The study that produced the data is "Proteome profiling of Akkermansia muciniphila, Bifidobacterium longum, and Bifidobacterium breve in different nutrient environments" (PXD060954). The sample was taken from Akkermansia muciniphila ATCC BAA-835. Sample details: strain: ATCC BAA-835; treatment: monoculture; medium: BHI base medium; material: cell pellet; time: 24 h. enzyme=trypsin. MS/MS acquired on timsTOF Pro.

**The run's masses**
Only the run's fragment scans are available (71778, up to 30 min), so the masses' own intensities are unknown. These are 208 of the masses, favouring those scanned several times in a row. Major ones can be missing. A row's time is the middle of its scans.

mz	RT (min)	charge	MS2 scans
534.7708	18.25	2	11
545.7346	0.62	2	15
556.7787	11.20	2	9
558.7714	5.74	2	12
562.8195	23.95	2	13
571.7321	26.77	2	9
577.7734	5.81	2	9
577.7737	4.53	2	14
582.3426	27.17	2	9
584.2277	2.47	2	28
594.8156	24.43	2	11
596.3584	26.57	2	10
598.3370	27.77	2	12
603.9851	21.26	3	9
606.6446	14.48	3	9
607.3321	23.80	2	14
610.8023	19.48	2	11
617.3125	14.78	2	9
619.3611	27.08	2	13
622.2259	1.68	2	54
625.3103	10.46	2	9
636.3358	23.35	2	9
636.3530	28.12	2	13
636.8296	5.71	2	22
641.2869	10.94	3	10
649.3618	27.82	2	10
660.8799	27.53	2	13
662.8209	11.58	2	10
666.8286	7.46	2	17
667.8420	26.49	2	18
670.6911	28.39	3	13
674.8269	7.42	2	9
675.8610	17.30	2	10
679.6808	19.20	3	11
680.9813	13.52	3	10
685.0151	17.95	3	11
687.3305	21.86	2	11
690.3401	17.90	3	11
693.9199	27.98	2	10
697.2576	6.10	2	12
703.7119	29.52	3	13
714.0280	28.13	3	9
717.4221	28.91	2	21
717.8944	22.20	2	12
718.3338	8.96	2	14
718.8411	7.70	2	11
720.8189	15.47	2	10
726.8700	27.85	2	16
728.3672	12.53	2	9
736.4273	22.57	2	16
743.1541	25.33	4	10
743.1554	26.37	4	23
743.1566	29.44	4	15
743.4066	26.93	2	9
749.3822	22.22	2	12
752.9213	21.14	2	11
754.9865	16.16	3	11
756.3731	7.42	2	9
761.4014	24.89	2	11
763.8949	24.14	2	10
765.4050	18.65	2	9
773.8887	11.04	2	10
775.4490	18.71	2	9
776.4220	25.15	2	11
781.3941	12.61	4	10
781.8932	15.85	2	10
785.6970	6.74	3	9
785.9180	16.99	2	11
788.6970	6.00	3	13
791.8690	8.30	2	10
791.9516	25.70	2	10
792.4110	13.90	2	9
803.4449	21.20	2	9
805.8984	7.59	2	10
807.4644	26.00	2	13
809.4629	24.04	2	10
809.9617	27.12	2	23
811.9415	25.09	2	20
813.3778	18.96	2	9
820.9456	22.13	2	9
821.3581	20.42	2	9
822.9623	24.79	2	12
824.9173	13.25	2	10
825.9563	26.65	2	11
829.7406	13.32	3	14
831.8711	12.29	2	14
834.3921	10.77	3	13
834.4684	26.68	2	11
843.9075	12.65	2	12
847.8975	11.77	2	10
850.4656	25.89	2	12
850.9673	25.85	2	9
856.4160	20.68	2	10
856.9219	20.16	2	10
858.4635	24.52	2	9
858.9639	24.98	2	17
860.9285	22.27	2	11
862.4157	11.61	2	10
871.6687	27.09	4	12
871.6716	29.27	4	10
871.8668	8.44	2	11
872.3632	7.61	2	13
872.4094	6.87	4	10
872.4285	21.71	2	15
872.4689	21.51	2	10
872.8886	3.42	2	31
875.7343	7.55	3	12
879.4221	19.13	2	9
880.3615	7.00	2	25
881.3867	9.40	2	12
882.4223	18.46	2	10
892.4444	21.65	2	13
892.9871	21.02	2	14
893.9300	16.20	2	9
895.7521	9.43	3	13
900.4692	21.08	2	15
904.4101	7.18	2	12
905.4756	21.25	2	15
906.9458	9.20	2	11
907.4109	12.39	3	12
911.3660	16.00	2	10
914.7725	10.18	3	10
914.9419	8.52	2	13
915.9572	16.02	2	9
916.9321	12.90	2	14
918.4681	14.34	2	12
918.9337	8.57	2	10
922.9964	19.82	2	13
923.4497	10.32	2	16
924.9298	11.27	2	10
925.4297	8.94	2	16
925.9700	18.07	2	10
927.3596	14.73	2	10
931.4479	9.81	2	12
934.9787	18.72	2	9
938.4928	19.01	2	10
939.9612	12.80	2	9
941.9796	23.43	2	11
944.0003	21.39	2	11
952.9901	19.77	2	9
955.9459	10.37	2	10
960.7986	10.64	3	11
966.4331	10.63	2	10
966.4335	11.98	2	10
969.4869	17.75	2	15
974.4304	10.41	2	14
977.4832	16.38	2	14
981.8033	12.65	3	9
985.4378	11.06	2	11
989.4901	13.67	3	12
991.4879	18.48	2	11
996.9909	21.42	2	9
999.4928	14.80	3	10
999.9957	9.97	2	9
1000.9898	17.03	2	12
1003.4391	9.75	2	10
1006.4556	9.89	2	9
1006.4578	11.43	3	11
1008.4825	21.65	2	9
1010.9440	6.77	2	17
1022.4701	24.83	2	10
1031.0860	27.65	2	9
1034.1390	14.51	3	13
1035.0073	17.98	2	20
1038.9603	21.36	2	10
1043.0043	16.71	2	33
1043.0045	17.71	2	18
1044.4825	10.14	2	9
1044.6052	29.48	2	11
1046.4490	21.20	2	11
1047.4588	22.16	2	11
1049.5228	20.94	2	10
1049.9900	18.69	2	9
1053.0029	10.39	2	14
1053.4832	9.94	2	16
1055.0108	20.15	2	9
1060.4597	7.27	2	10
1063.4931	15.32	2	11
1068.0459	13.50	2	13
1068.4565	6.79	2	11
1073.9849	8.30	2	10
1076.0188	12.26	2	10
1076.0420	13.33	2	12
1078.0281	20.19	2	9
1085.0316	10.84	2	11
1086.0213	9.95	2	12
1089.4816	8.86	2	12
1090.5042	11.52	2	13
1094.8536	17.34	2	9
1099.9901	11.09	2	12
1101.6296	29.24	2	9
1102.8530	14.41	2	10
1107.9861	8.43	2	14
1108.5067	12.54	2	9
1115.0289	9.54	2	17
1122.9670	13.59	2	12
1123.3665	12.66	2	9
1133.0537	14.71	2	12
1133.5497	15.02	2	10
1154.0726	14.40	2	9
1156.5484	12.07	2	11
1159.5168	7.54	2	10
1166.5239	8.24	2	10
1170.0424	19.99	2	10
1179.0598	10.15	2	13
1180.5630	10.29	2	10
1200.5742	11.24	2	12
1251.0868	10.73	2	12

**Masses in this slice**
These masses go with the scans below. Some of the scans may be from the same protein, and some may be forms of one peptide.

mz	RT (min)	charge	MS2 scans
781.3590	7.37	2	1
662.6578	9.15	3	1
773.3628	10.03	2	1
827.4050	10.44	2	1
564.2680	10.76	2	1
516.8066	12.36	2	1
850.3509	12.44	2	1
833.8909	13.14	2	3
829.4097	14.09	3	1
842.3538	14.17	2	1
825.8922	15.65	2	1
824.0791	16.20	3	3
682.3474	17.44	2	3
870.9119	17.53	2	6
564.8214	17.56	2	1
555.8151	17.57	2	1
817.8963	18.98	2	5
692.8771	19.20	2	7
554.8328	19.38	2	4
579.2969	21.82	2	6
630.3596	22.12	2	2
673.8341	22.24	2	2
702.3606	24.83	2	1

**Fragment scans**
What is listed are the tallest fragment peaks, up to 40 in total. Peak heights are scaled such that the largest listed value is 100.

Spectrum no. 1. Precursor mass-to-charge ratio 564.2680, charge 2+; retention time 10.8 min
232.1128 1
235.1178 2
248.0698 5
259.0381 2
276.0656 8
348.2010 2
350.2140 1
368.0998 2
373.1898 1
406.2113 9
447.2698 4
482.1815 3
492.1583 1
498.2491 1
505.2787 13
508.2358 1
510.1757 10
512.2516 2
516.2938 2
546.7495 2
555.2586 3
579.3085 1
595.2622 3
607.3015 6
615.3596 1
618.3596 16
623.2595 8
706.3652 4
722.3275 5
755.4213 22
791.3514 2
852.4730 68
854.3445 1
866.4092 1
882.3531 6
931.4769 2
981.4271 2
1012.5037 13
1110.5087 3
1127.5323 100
Labelled peaks: internal PH (235.1178), a2 (248.0698), b2 (276.0656), internal PHI (348.2010), internal IVC(+57.02) (373.1898), y3 (406.2113), internal PHIV (447.2698), a4 (482.1815), y4 (505.2787), internal C(+57.02)PHI (508.2358), b4 (510.1757), precursor-H2O++ (555.2586), a5 (595.2622), internal PHIVC(+57.02) (607.3015), y5 (618.3596), b5 (623.2595), internal PHIVC(+57.02)V (706.3652), b6 (722.3275), y6 (755.4213), y7 (852.4730), b7 (882.3531), b8 (981.4271), y8 (1012.5037), precursor (1127.5323)
Proposed sequence: DC(+57.02)PHIVC(+57.02)VK (0.99)
Source protein: 4-hydroxy-tetrahydrodipicolinate synthase (dapA, B2UMF2)

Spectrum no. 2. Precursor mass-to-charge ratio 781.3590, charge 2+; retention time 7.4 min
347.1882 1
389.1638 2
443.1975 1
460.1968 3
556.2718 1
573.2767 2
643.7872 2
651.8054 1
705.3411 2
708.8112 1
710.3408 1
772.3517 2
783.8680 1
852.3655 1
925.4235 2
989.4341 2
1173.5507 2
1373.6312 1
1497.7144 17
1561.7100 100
Labelled peaks: y3 (347.1882), b4 (389.1638), b5 (460.1968), b6 (573.2767), b12++ (643.7872), y11++ (651.8054), y6 (705.3411), b7 (710.3408), precursor-H2O++ (772.3517), y7 (852.3655), y8 (989.4341), y10 (1173.5507), y12 (1373.6312), precursor (1561.7100)
Proposed sequence: STAEAIHM(+15.99)TQEAEK (0.99)
Source protein: 4-hydroxy-tetrahydrodipicolinate synthase (dapA, B2UMF2)

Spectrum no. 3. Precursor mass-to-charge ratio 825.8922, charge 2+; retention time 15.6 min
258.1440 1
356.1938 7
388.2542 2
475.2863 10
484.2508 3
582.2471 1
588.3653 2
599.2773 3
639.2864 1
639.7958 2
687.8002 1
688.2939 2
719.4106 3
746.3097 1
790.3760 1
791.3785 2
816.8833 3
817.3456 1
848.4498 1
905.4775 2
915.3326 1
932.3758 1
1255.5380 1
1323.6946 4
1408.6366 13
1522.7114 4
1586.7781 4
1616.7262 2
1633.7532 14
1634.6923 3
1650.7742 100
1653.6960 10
Labelled peaks: y2-NH3 (258.1440), b4 (356.1938), y3 (388.2542), y4 (475.2863), b5 (484.2508), b6-NH3 (582.2471), y5 (588.3653), b6 (599.2773), y6 (719.4106), b7 (746.3097), y14++ (790.3760), precursor-H2O++ (816.8833), y7 (848.4498), y8 (905.4775), b9 (932.3758), y13 (1522.7114), precursor (1650.7742)
Proposed sequence: AGLNQDM(+15.99)GEMLSLQK (0.99)
Source protein: 4-hydroxy-tetrahydrodipicolinate synthase (dapA, B2UMF2)

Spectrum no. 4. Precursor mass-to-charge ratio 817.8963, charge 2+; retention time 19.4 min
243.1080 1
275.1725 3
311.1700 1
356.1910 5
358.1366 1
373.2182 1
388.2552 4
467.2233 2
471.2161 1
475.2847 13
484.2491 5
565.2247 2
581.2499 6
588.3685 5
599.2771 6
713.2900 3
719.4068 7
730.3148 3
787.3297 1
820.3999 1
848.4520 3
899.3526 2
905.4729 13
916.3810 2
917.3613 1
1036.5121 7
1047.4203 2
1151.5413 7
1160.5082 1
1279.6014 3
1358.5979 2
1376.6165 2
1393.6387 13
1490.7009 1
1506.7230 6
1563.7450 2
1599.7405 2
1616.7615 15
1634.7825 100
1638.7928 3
Relative to scan 3, this peptide measures about 15.99 Da lighter. Recurring here: that scan's b5, b6, y3, y4, y5, y6, y7 and y8. Moved by the same mass: that scan's b7 to 730.3148, b9 to 916.3810, y13 to 1506.7230.
Labelled peaks: internal NQ (243.1080), y2 (275.1725), b4 (356.1910), internal NQD (358.1366), y3 (388.2552), b5-NH3 (467.2233), internal LNQD (471.2161), y4 (475.2847), b5 (484.2491), y5 (588.3685), b6 (599.2771), b7-NH3 (713.2900), y6 (719.4068), b7 (730.3148), b8 (787.3297), y7 (848.4520), b9-NH3 (899.3526), y8 (905.4729), b9 (916.3810), y9 (1036.5121), b10 (1047.4203), y10 (1151.5413), b11 (1160.5082), y11 (1279.6014), y12-NH3 (1376.6165), y12 (1393.6387), y13 (1506.7230), y14 (1563.7450), precursor (1634.7825)
Proposed sequence: AGLNQDMGEMLSLQK (0.99)
Source protein: 4-hydroxy-tetrahydrodipicolinate synthase (dapA, B2UMF2)

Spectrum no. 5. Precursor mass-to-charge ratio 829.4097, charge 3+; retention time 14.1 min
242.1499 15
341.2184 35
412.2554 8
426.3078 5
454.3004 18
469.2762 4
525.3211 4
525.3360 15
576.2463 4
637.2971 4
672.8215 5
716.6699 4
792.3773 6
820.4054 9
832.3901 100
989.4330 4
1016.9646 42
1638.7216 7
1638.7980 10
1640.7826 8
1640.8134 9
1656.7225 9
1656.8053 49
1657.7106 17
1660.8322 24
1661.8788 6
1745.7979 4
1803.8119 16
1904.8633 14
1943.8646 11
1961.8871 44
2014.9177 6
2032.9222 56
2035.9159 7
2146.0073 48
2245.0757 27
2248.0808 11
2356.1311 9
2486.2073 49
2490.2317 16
Labelled peaks: b2 (242.1499), b3 (341.2184), internal QVIA (412.2554), a4 (426.3078), b4 (454.3004), b5 (525.3360), y8 (989.4330), y20++ (1016.9646), y17 (1803.8119), y18 (1904.8633), y19-H2O (1943.8646), y19 (1961.8871), y20-H2O (2014.9177), y20 (2032.9222), y21 (2146.0073), y22 (2245.0757), precursor (2486.2073)
Proposed sequence: IQVIAGTGANSTAEAIHM(+15.99)TQEAEK (0.90)
Source protein: 4-hydroxy-tetrahydrodipicolinate synthase (dapA, B2UMF2)

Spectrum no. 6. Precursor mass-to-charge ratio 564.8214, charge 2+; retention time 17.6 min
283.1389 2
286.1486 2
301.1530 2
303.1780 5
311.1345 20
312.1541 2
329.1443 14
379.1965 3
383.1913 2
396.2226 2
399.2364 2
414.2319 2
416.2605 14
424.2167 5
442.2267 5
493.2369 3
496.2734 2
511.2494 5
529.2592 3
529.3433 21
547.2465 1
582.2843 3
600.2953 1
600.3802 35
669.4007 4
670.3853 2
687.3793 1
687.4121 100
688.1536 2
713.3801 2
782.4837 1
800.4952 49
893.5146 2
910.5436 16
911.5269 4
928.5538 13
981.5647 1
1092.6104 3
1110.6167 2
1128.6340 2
Labelled peaks: y2-NH3 (286.1486), a3 (301.1530), y2 (303.1780), b3-H2O (311.1345), b3 (329.1443), y3-NH3 (399.2364), a4 (414.2319), y3 (416.2605), b4-H2O (424.2167), b4 (442.2267), b5-H2O (511.2494), b5 (529.2592), y4 (529.3433), b6-H2O (582.2843), b6 (600.2953), y5 (600.3802), y6-H2O (669.4007), y6-NH3 (670.3853), y6 (687.4121), b7 (713.3801), y7-H2O (782.4837), y7 (800.4952), y8-H2O (910.5436), y8-NH3 (911.5269), y8 (928.5538), precursor (1128.6340)
Proposed sequence: EAQLSALLQR (0.99)
Source protein: 4-hydroxy-tetrahydrodipicolinate synthase (dapA, B2UMF2)

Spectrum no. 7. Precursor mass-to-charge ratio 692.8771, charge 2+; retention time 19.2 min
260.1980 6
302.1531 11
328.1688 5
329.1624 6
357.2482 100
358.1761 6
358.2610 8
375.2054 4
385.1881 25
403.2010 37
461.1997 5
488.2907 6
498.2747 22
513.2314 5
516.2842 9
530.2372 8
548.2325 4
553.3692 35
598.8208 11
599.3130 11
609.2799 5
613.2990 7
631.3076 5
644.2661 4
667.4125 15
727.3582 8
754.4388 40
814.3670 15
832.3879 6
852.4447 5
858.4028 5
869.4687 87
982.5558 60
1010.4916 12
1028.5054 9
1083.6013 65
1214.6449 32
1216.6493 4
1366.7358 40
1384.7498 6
Labelled peaks: y2 (260.1980), b3 (302.1531), y3 (357.2482), a4 (375.2054), b4-H2O (385.1881), b4 (403.2010), a5 (488.2907), b5-H2O (498.2747), b5 (516.2842), y5 (553.3692), y11-H2O++ (598.8208), y11-NH3++ (599.3130), b6-H2O (613.2990), b6 (631.3076), y6 (667.4125), y7 (754.4388), b8-H2O (814.3670), b8 (832.3879), y8-NH3 (852.4447), y8 (869.4687), y9 (982.5558), b10-H2O (1010.4916), b10 (1028.5054), y10 (1083.6013), y11 (1214.6449), precursor (1384.7498)
Proposed sequence: GLMTLDSNPVPIK (0.99)
Source protein: 4-hydroxy-tetrahydrodipicolinate synthase (dapA, B2UMF2)

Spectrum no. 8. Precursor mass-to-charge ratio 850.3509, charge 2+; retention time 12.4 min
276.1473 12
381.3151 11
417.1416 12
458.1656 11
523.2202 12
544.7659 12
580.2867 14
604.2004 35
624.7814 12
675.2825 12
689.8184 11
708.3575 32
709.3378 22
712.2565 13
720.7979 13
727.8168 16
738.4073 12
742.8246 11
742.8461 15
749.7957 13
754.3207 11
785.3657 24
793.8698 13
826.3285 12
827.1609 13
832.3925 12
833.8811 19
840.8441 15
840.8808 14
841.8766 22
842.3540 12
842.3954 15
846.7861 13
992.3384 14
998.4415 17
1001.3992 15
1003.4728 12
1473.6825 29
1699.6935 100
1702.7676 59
Labelled peaks: b6 (604.2004), y6 (708.3575), b9 (992.3384), precursor (1699.6935)
Proposed sequence: DMADNGVEC(+57.02)SVVM(+15.99)EK (0.35) or none of these (0.65)
Source protein: DUF1573 domain-containing protein (Amuc_1824, B2UN31), if the peptide is right

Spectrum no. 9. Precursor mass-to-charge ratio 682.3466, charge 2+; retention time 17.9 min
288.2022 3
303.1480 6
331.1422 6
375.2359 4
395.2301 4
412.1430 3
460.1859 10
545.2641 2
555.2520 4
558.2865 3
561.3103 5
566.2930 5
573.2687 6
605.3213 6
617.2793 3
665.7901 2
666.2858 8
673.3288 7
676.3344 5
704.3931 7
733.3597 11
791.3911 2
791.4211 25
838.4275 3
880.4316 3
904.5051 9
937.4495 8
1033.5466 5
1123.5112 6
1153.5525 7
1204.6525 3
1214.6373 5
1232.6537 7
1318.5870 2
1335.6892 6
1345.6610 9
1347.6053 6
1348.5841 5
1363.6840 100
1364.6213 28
Labelled peaks: a3 (303.1480), b3 (331.1422), y3 (375.2359), b4 (460.1859), b5-H2O (555.2520), b5 (573.2687), y5 (605.3213), y6 (704.3931), y7 (791.4211), y8 (904.5051), y9 (1033.5466), precursor (1363.6840)
Proposed sequence: C(+57.02)GIEISVETISR (0.99)
Source protein: 4-hydroxy-tetrahydrodipicolinate synthase (dapA, B2UMF2)
Apparently also in the isolation window: NQGEGFGDWSIR, 2+, precursor 683.31. Ions: y2 (288.2022), y4 (561.3103), y5 (676.3344), y6 (733.3597), y7 (880.4316), y8 (937.4495), y10 (1123.5112)

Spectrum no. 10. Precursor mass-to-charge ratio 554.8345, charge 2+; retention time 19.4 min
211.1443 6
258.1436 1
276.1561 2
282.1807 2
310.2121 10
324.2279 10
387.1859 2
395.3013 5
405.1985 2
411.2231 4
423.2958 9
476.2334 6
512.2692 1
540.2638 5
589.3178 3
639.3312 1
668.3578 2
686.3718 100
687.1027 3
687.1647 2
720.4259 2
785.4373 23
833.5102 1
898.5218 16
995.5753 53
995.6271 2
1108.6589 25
Labelled peaks: b2 (211.1443), y2-H2O (258.1436), y2 (276.1561), internal PLA (282.1807), internal PLV (310.2121), b3 (324.2279), y3-H2O (387.1859), a4 (395.3013), y3 (405.1985), internal PLAE (411.2231), b4 (423.2958), y4 (476.2334), internal PLAEE (540.2638), y5 (589.3178), y6-H2O (668.3578), y6 (686.3718), y7 (785.4373), b8 (833.5102), y8 (898.5218), y9 (995.5753), precursor (1108.6589)
Proposed sequence: LPLVPLAEEK (0.99)
Source protein: 4-hydroxy-tetrahydrodipicolinate synthase (dapA, B2UMF2)

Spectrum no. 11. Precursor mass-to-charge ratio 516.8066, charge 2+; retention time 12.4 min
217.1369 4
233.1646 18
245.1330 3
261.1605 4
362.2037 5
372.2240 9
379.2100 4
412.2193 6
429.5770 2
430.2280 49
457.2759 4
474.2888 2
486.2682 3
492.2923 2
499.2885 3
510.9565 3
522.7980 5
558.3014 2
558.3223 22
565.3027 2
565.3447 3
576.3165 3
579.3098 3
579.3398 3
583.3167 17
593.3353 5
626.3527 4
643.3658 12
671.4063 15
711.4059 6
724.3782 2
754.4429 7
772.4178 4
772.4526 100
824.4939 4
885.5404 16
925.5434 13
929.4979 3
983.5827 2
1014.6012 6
Labelled peaks: a2 (233.1646), b2 (261.1605), b3 (362.2037), y4-H2O (412.2193), y4 (430.2280), b4-H2O (457.2759), y5 (558.3223), y6 (671.4063), y7-H2O (754.4429), y7 (772.4526), y8 (885.5404)
Proposed sequence: FITLKPGEK (0.99)
Source protein: DUF1573 domain-containing protein (Amuc_1824, B2UN31)

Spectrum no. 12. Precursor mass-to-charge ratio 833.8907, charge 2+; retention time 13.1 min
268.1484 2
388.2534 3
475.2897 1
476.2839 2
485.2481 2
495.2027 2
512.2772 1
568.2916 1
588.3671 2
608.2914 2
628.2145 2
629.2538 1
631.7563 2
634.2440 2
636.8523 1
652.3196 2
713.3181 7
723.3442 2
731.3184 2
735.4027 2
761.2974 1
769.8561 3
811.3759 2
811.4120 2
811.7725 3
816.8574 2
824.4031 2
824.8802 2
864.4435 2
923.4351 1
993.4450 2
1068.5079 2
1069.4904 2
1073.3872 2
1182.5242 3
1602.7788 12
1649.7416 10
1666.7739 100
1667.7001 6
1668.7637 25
Compared with scan 3, the neutral mass is about 16.00 Da heavier. Shared peaks include scan 3's y3, y4 and y5. Moved by the same mass: scan 3's y6 to 735.4027, y7 to 864.4435.
Labelled peaks: y3 (388.2534), y4 (475.2897), y5 (588.3671), y12++ (713.3181), y6 (735.4027), y13++ (769.8561), precursor-H2O++ (824.8802), y7 (864.4435), y9 (1068.5079), precursor (1666.7739)
Proposed sequence: AGLNQDM(+15.99)GEM(+15.99)LSLQK (0.90)
Source protein: 4-hydroxy-tetrahydrodipicolinate synthase (dapA, B2UMF2)

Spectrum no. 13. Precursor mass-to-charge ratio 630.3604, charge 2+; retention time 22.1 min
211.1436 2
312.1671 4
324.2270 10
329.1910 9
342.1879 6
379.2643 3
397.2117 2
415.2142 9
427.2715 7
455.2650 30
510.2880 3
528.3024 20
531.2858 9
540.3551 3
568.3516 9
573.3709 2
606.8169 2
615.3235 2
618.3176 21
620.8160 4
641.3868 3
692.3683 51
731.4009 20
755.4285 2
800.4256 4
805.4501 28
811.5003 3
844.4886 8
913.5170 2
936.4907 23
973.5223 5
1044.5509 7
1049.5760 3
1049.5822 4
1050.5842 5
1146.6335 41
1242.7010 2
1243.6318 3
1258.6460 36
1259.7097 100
Labelled peaks: b2 (211.1436), y3-NH3 (312.1671), b3 (324.2270), y3 (329.1910), a4 (427.2715), b4 (455.2650), a5 (540.3551), b5 (568.3516), y6 (692.3683), b7-H2O (800.4256), y7 (805.4501), b8-H2O (913.5170), y8 (936.4907), y9 (1049.5822), y9 M+1 (1050.5842), y10 (1146.6335), precursor (1259.7097)
Proposed sequence: LPIMLYSIPGR (0.99)
Source protein: 4-hydroxy-tetrahydrodipicolinate synthase (dapA, B2UMF2)
Apparently also in the isolation window: TLAEILSGAIDR, 2+, precursor 629.85. Ions: b4 (415.2142), b5 (528.3024), y5 (531.2858), y6 (618.3176), b6 (641.3868), y7 (731.4009), y8 (844.4886), y9 (973.5223)

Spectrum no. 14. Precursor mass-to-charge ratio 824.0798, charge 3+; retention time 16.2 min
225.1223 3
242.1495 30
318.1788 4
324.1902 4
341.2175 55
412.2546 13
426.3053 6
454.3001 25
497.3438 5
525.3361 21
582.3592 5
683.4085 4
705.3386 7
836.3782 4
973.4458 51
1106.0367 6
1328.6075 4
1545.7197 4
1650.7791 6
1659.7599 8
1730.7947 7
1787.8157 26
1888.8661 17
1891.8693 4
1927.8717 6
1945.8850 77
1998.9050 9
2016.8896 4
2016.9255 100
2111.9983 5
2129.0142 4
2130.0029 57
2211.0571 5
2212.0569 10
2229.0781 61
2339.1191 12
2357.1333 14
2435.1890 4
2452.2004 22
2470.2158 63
Relative to scan 5, the neutral mass is about 15.99 Da lighter. Shared peaks include that scan's b2, b3, b4 and b5. Shifted by that mass: scan 5's y8 to 973.4458, y17 to 1787.8157, y18 to 1888.8661, y19 to 1945.8850, y20 to 2016.9255.
Labelled peaks: b2-NH3 (225.1223), b2 (242.1495), b3-NH3 (324.1902), b3 (341.2175), internal QVIA (412.2546), a4 (426.3053), b4 (454.3001), a5 (497.3438), b5 (525.3361), b6 (582.3592), b7 (683.4085), y6 (705.3386), y7 (836.3782), y8 (973.4458), y22-H2O++ (1106.0367), y14 (1545.7197), y15 (1659.7599), y16 (1730.7947), y17 (1787.8157), y18 (1888.8661), y19-H2O (1927.8717), y19 (1945.8850), y20-H2O (1998.9050), y20 (2016.9255), y21-H2O (2111.9983), y21 (2130.0029), y22-H2O (2211.0571), y22-NH3 (2212.0569), y22 (2229.0781), y23-H2O (2339.1191), y23 (2357.1333), precursor (2470.2158)
Proposed sequence: IQVIAGTGANSTAEAIHMTQEAEK (0.98)
Source protein: 4-hydroxy-tetrahydrodipicolinate synthase (dapA, B2UMF2)

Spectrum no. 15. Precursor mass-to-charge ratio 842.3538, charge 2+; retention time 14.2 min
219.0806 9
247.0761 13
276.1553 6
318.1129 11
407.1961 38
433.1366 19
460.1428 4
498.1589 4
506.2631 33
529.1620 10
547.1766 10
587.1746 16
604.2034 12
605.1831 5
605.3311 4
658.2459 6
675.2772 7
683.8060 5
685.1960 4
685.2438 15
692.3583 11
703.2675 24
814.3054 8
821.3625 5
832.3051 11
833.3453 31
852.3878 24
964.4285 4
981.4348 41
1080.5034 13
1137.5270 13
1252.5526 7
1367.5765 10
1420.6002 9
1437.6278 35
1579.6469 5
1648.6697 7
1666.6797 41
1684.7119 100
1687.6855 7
Labelled peaks: a2 (219.0806), b2 (247.0761), y2 (276.1553), b3 (318.1129), y3 (407.1961), b4 (433.1366), y4 (506.2631), b5-H2O (529.1620), b5 (547.1766), b6-NH3 (587.1746), b6 (604.2034), y5 (605.3311), y12-NH3++ (675.2772), y12++ (683.8060), y6 (692.3583), b7 (703.2675), b8-H2O (814.3054), b8 (832.3051), precursor-H2O++ (833.3453), y7 (852.3878), y8 (981.4348), y9 (1080.5034), y10 (1137.5270), y13-NH3 (1420.6002), y13 (1437.6278)
Proposed sequence: DMADNGVEC(+57.02)SVVMEK (0.99)
Source protein: DUF1573 domain-containing protein (Amuc_1824, B2UN31)

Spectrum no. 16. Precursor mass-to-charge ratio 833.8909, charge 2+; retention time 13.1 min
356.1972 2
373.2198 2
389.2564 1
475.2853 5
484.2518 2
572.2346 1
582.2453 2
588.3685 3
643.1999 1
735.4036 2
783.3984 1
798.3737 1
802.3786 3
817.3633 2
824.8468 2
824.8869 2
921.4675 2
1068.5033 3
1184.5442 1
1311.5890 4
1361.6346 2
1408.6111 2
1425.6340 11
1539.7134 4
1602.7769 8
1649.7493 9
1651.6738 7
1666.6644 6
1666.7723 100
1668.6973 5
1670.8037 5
The same precursor as scan 12 and at about the same time. The peaks in common include scan 12's y4, y5, y6 and y9.
Labelled peaks: b4 (356.1972), y4 (475.2853), b5 (484.2518), b6-NH3 (582.2453), y5 (588.3685), y6 (735.4036), y14++ (798.3737), precursor-H2O++ (824.8869), y8 (921.4675), y9 (1068.5033), y11 (1311.5890), y12-CH4SO (1361.6346), y12-NH3 (1408.6111), y12 (1425.6340), precursor (1666.7723)
Proposed sequence: AGLNQDM(+15.99)GEM(+15.99)LSLQK (0.99)
Source protein: 4-hydroxy-tetrahydrodipicolinate synthase (dapA, B2UMF2)

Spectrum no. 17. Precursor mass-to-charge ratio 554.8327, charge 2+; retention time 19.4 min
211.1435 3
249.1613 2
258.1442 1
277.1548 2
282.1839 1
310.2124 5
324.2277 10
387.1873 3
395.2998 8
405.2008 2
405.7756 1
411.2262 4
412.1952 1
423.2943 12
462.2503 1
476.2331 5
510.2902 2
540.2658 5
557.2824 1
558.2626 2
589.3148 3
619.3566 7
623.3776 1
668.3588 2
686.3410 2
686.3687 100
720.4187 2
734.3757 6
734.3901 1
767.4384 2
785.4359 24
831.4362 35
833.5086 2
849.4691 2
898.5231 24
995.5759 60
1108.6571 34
Same precursor as scan 10 and at about the same time. The peaks in common include that scan's b8, y3, y4, y5, y6, y7, y8 and y9.
Labelled peaks: b2 (211.1435), y2-H2O (258.1442), internal PLV (310.2124), b3 (324.2277), y3-H2O (387.1873), a4 (395.2998), y3 (405.2008), b4 (423.2943), y4 (476.2331), internal PLAEE (540.2658), y5 (589.3148), y6-H2O (668.3588), y6 (686.3687), y7 (785.4359), b8 (833.5086), y8 (898.5231), y9 (995.5759), precursor (1108.6571)
Proposed sequence: LPLVPLAEEK (0.99)
Source protein: 4-hydroxy-tetrahydrodipicolinate synthase (dapA, B2UMF2)

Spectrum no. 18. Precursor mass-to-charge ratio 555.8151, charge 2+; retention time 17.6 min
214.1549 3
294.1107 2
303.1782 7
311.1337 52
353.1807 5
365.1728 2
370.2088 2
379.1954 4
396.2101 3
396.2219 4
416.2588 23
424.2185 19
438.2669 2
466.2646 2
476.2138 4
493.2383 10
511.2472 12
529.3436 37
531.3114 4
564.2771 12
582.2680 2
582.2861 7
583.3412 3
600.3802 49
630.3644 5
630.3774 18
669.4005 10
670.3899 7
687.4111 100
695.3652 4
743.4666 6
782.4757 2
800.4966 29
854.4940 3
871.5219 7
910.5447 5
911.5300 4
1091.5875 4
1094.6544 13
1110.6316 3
Against scan 6, this peptide measures about 18.01 Da lighter. The peaks in common include that scan's y2, y3, y4, y5, y6 and y7. Shifted by that mass: that scan's b3 to 311.1337, b4 to 424.2185, b5 to 511.2472, b6 to 582.2861, b7 to 695.3652.
Labelled peaks: b3-NH3 (294.1107), y2 (303.1782), b3 (311.1337), a4 (396.2219), y3 (416.2588), b4 (424.2185), b5-H2O (493.2383), b5 (511.2472), y4 (529.3436), b6-H2O (564.2771), b6 (582.2861), y5 (600.3802), y6-H2O (669.4005), y6-NH3 (670.3899), y6 (687.4111), b7 (695.3652), y7 (800.4966), y8-H2O (910.5447), y8-NH3 (911.5300)
Proposed sequence: (-18.01)-EAQLSALLQR (0.75) or none of these (0.25)
Source protein: 4-hydroxy-tetrahydrodipicolinate synthase (dapA, B2UMF2), if the peptide is right

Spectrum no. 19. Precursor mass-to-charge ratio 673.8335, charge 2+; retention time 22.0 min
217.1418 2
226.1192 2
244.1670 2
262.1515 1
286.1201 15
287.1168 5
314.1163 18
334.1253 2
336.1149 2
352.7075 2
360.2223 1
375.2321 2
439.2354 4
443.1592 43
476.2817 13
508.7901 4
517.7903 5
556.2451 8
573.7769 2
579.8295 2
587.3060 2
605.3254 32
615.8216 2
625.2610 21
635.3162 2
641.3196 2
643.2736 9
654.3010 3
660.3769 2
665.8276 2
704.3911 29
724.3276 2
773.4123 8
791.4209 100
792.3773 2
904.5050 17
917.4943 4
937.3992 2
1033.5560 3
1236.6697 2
Compared with scan 9, the neutral mass is about 17.03 Da lighter. The peaks in common include that scan's y3, y5, y6, y7, y8 and y9. Moved by the same mass: that scan's b3 to 314.1163, b4 to 443.1592, b5 to 556.2451.
Labelled peaks: y2 (262.1515), a3 (286.1201), b3 (314.1163), y6++ (352.7075), y3 (375.2321), b4 (443.1592), y4 (476.2817), b5 (556.2451), y5-H2O (587.3060), y5 (605.3254), b6-H2O (625.2610), b6 (643.2736), y6 (704.3911), b7-H2O (724.3276), y7-H2O (773.4123), y7 (791.4209), y8 (904.5050), y9 (1033.5560)
Proposed sequence: C(+39.99)GIEISVETISR (0.70) or none of these (0.30)
Source protein: 4-hydroxy-tetrahydrodipicolinate synthase (dapA, B2UMF2), if the peptide is right

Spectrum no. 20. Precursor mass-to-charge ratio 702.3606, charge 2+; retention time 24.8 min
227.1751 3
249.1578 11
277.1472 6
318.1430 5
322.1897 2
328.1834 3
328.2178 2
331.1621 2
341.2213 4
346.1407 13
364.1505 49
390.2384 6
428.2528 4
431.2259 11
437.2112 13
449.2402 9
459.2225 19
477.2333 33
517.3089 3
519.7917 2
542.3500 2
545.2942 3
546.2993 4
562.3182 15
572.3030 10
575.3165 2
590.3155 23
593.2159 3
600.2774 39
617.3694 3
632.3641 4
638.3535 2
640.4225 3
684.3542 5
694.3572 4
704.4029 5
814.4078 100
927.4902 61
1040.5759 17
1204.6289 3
Labelled peaks: internal LL (227.1751), b3-H2O (346.1407), b3 (364.1505), internal YLL (390.2384), y3 (437.2112), a4 (449.2402), b4-H2O (459.2225), b4 (477.2333), a5 (562.3182), b5-H2O (572.3030), b5 (590.3155), y4 (600.2774), y6 (814.4078), y7 (927.4902), y8 (1040.5759)
Proposed sequence: EAYLLLTYFDR (0.99)
Source protein: DUF1573 domain-containing protein (Amuc_1824, B2UN31)

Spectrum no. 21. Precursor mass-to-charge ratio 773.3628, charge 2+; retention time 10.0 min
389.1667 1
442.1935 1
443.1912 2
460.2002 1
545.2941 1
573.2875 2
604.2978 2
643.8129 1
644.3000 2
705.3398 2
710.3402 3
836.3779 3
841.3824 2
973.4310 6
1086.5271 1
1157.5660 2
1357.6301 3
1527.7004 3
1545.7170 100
Against scan 2, this peptide measures about 15.99 Da lighter. Shared peaks include that scan's b4, b5, b6, b7 and y6. Shifted by that mass, divided by the ion's charge: scan 2's y7 to 836.3779, y8 to 973.4310, y10 to 1157.5660, y11++ to 643.8129, y12 to 1357.6301.
Labelled peaks: b4 (389.1667), b5-H2O (442.1935), b5 (460.2002), a6 (545.2941), b6 (573.2875), y5 (604.2978), y11++ (643.8129), y6 (705.3398), b7 (710.3402), y7 (836.3779), b8 (841.3824), y8 (973.4310), y9 (1086.5271), y10 (1157.5660), y12 (1357.6301), precursor (1545.7170)
Proposed sequence: STAEAIHMTQEAEK (0.99)
Source protein: 4-hydroxy-tetrahydrodipicolinate synthase (dapA, B2UMF2)

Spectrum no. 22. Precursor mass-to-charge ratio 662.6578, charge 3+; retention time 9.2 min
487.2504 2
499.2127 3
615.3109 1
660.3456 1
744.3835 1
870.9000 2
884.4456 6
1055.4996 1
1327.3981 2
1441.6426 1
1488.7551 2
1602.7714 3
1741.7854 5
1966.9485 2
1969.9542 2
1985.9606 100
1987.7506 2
Labelled peaks: none
Proposed sequence: unassigned

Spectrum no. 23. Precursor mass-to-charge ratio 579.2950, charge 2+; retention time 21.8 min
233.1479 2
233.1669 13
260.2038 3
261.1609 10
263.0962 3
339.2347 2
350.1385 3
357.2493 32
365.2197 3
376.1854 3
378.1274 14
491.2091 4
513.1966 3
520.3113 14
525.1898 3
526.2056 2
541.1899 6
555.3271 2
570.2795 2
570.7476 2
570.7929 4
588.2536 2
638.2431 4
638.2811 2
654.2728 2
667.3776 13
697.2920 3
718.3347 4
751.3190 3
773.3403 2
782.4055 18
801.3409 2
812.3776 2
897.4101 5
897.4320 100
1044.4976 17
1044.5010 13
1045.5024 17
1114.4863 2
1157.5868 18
Labelled peaks: a2 (233.1669), b2 (261.1609), y3 (357.2493), b3 (376.1854), internal FDD (378.1274), b4 (491.2091), y4 (520.3113), internal DDFY (541.1899), b5 (638.2811), y5 (667.3776), y6 (782.4055), b6 (801.3409), y7 (897.4320), y8 (1044.5010), y8 M+1 (1045.5024), precursor (1157.5868)
Proposed sequence: LFDDFYPLK (0.99)
Source protein: DUF1573 domain-containing protein (Amuc_1824, B2UN31)

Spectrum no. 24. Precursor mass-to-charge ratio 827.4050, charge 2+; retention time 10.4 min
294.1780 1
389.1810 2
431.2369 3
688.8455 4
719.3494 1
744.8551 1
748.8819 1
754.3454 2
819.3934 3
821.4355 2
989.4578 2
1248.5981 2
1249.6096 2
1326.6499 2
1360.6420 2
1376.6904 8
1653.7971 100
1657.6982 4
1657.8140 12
Labelled peaks: y2 (294.1780), b3-NH3 (389.1810), y3 (431.2369), y12++ (688.8455), b13++ (754.3454), y7 (821.4355), b9 (989.4578), y11 (1248.5981), y11 M+1 (1249.6096), b12 (1360.6420), y12 (1376.6904), precursor (1653.7971)
Proposed sequence: YNKPSQDGVYAHFK (0.99)
Source protein: 4-hydroxy-tetrahydrodipicolinate synthase (dapA, B2UMF2)

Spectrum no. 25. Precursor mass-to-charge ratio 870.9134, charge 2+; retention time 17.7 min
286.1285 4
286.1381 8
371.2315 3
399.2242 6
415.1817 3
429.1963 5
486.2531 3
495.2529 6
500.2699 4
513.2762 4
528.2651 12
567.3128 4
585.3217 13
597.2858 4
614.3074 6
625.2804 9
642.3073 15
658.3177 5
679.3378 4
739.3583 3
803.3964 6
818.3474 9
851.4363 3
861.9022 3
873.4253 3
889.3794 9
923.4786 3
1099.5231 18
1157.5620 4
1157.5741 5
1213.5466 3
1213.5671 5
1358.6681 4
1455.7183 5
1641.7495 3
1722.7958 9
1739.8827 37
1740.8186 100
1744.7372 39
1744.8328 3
Labelled peaks: b3 (286.1381), b4 (399.2242), internal GEIE (429.1963), y5 (495.2529), a5 (500.2699), b5 (528.2651), b6-NH3 (625.2804), b6 (642.3073), y6 (658.3177), b7 (739.3583), y7 (818.3474), precursor-H2O++ (861.9022), y8 (889.3794), b9 (923.4786), y10 (1099.5231), y11 (1213.5671), y15 (1641.7495), precursor (1740.8186)
Proposed sequence: VGEIENPIAC(+57.02)YGAGYK (0.99)
Source protein: DUF1573 domain-containing protein (Amuc_1824, B2UN31)

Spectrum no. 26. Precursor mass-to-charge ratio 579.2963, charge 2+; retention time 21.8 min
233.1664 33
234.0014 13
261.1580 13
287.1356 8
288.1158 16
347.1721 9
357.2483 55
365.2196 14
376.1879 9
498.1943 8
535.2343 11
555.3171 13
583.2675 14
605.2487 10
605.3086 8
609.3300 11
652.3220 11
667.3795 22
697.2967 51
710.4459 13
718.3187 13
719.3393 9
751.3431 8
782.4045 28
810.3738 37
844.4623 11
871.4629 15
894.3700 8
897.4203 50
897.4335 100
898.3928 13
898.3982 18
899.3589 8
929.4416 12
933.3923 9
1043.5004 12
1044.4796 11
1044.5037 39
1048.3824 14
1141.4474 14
The same precursor as scan 23 and at about the same time. The peaks in common include scan 23's b2, b3, y3, y5, y6, y7 and y8.
Labelled peaks: a2 (233.1664), b2 (261.1580), y3 (357.2483), b3 (376.1879), y5 (667.3795), y6 (782.4045), y7 (897.4335), b7 (898.3982), y8 (1044.5037)
Proposed sequence: LFDDFYPLK (0.99)
Source protein: DUF1573 domain-containing protein (Amuc_1824, B2UN31)

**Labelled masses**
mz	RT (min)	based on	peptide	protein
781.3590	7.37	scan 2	STAEAIHM(+15.99)TQEAEK	dapA
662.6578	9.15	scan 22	not assigned	-
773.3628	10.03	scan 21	STAEAIHMTQEAEK	dapA
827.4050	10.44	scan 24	YNKPSQDGVYAHFK	dapA
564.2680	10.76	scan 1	DC(+57.02)PHIVC(+57.02)VK	dapA
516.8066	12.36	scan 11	FITLKPGEK	DUF1573 domain-containing protein (B2UN31)
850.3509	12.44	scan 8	DMADNGVEC(+57.02)SVVM(+15.99)EK (only a guess)	DUF1573 domain-containing protein (B2UN31), if the peptide is right
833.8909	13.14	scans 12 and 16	AGLNQDM(+15.99)GEM(+15.99)LSLQK	dapA
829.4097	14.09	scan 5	IQVIAGTGANSTAEAIHM(+15.99)TQEAEK	dapA
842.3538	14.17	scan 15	DMADNGVEC(+57.02)SVVMEK	DUF1573 domain-containing protein (B2UN31)
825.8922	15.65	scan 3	AGLNQDM(+15.99)GEMLSLQK	dapA
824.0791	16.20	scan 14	IQVIAGTGANSTAEAIHMTQEAEK	dapA
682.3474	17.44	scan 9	C(+57.02)GIEISVETISR	dapA
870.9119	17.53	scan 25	VGEIENPIAC(+57.02)YGAGYK	DUF1573 domain-containing protein (B2UN31)
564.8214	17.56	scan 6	EAQLSALLQR	dapA
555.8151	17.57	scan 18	(-18.01)-EAQLSALLQR (uncertain)	dapA, if the peptide is right
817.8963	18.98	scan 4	AGLNQDMGEMLSLQK	dapA
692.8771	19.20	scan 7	GLMTLDSNPVPIK	dapA
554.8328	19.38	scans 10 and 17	LPLVPLAEEK	dapA
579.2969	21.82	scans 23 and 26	LFDDFYPLK	DUF1573 domain-containing protein (B2UN31)
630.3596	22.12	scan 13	LPIMLYSIPGR	dapA
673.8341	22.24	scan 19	C(+39.99)GIEISVETISR (uncertain)	dapA, if the peptide is right
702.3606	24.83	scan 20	EAYLLLTYFDR	DUF1573 domain-containing protein (B2UN31)

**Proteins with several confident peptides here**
- Scans 1, 2, 3, 4, 5, 6, 7, 9, 10, 12, 13, 14, 16, 17, 21 and 24: 10 peptides of 4-hydroxy-tetrahydrodipicolinate synthase (dapA, B2UMF2). These scans cover residues 71-94, 107-120, 128-150, 154-162, 221-235, 243-255 and 270-289 of its 293 residues. Scans 18 and 19 may belong here too.
- Scans 11, 15, 20, 23, 25 and 26: 5 peptides of DUF1573 domain-containing protein (Amuc_1824, B2UN31). These scans cover residues 23-37, 63-71, 94-109, 119-127 and 134-144 of its 188 residues. Scan 8 may belong here too.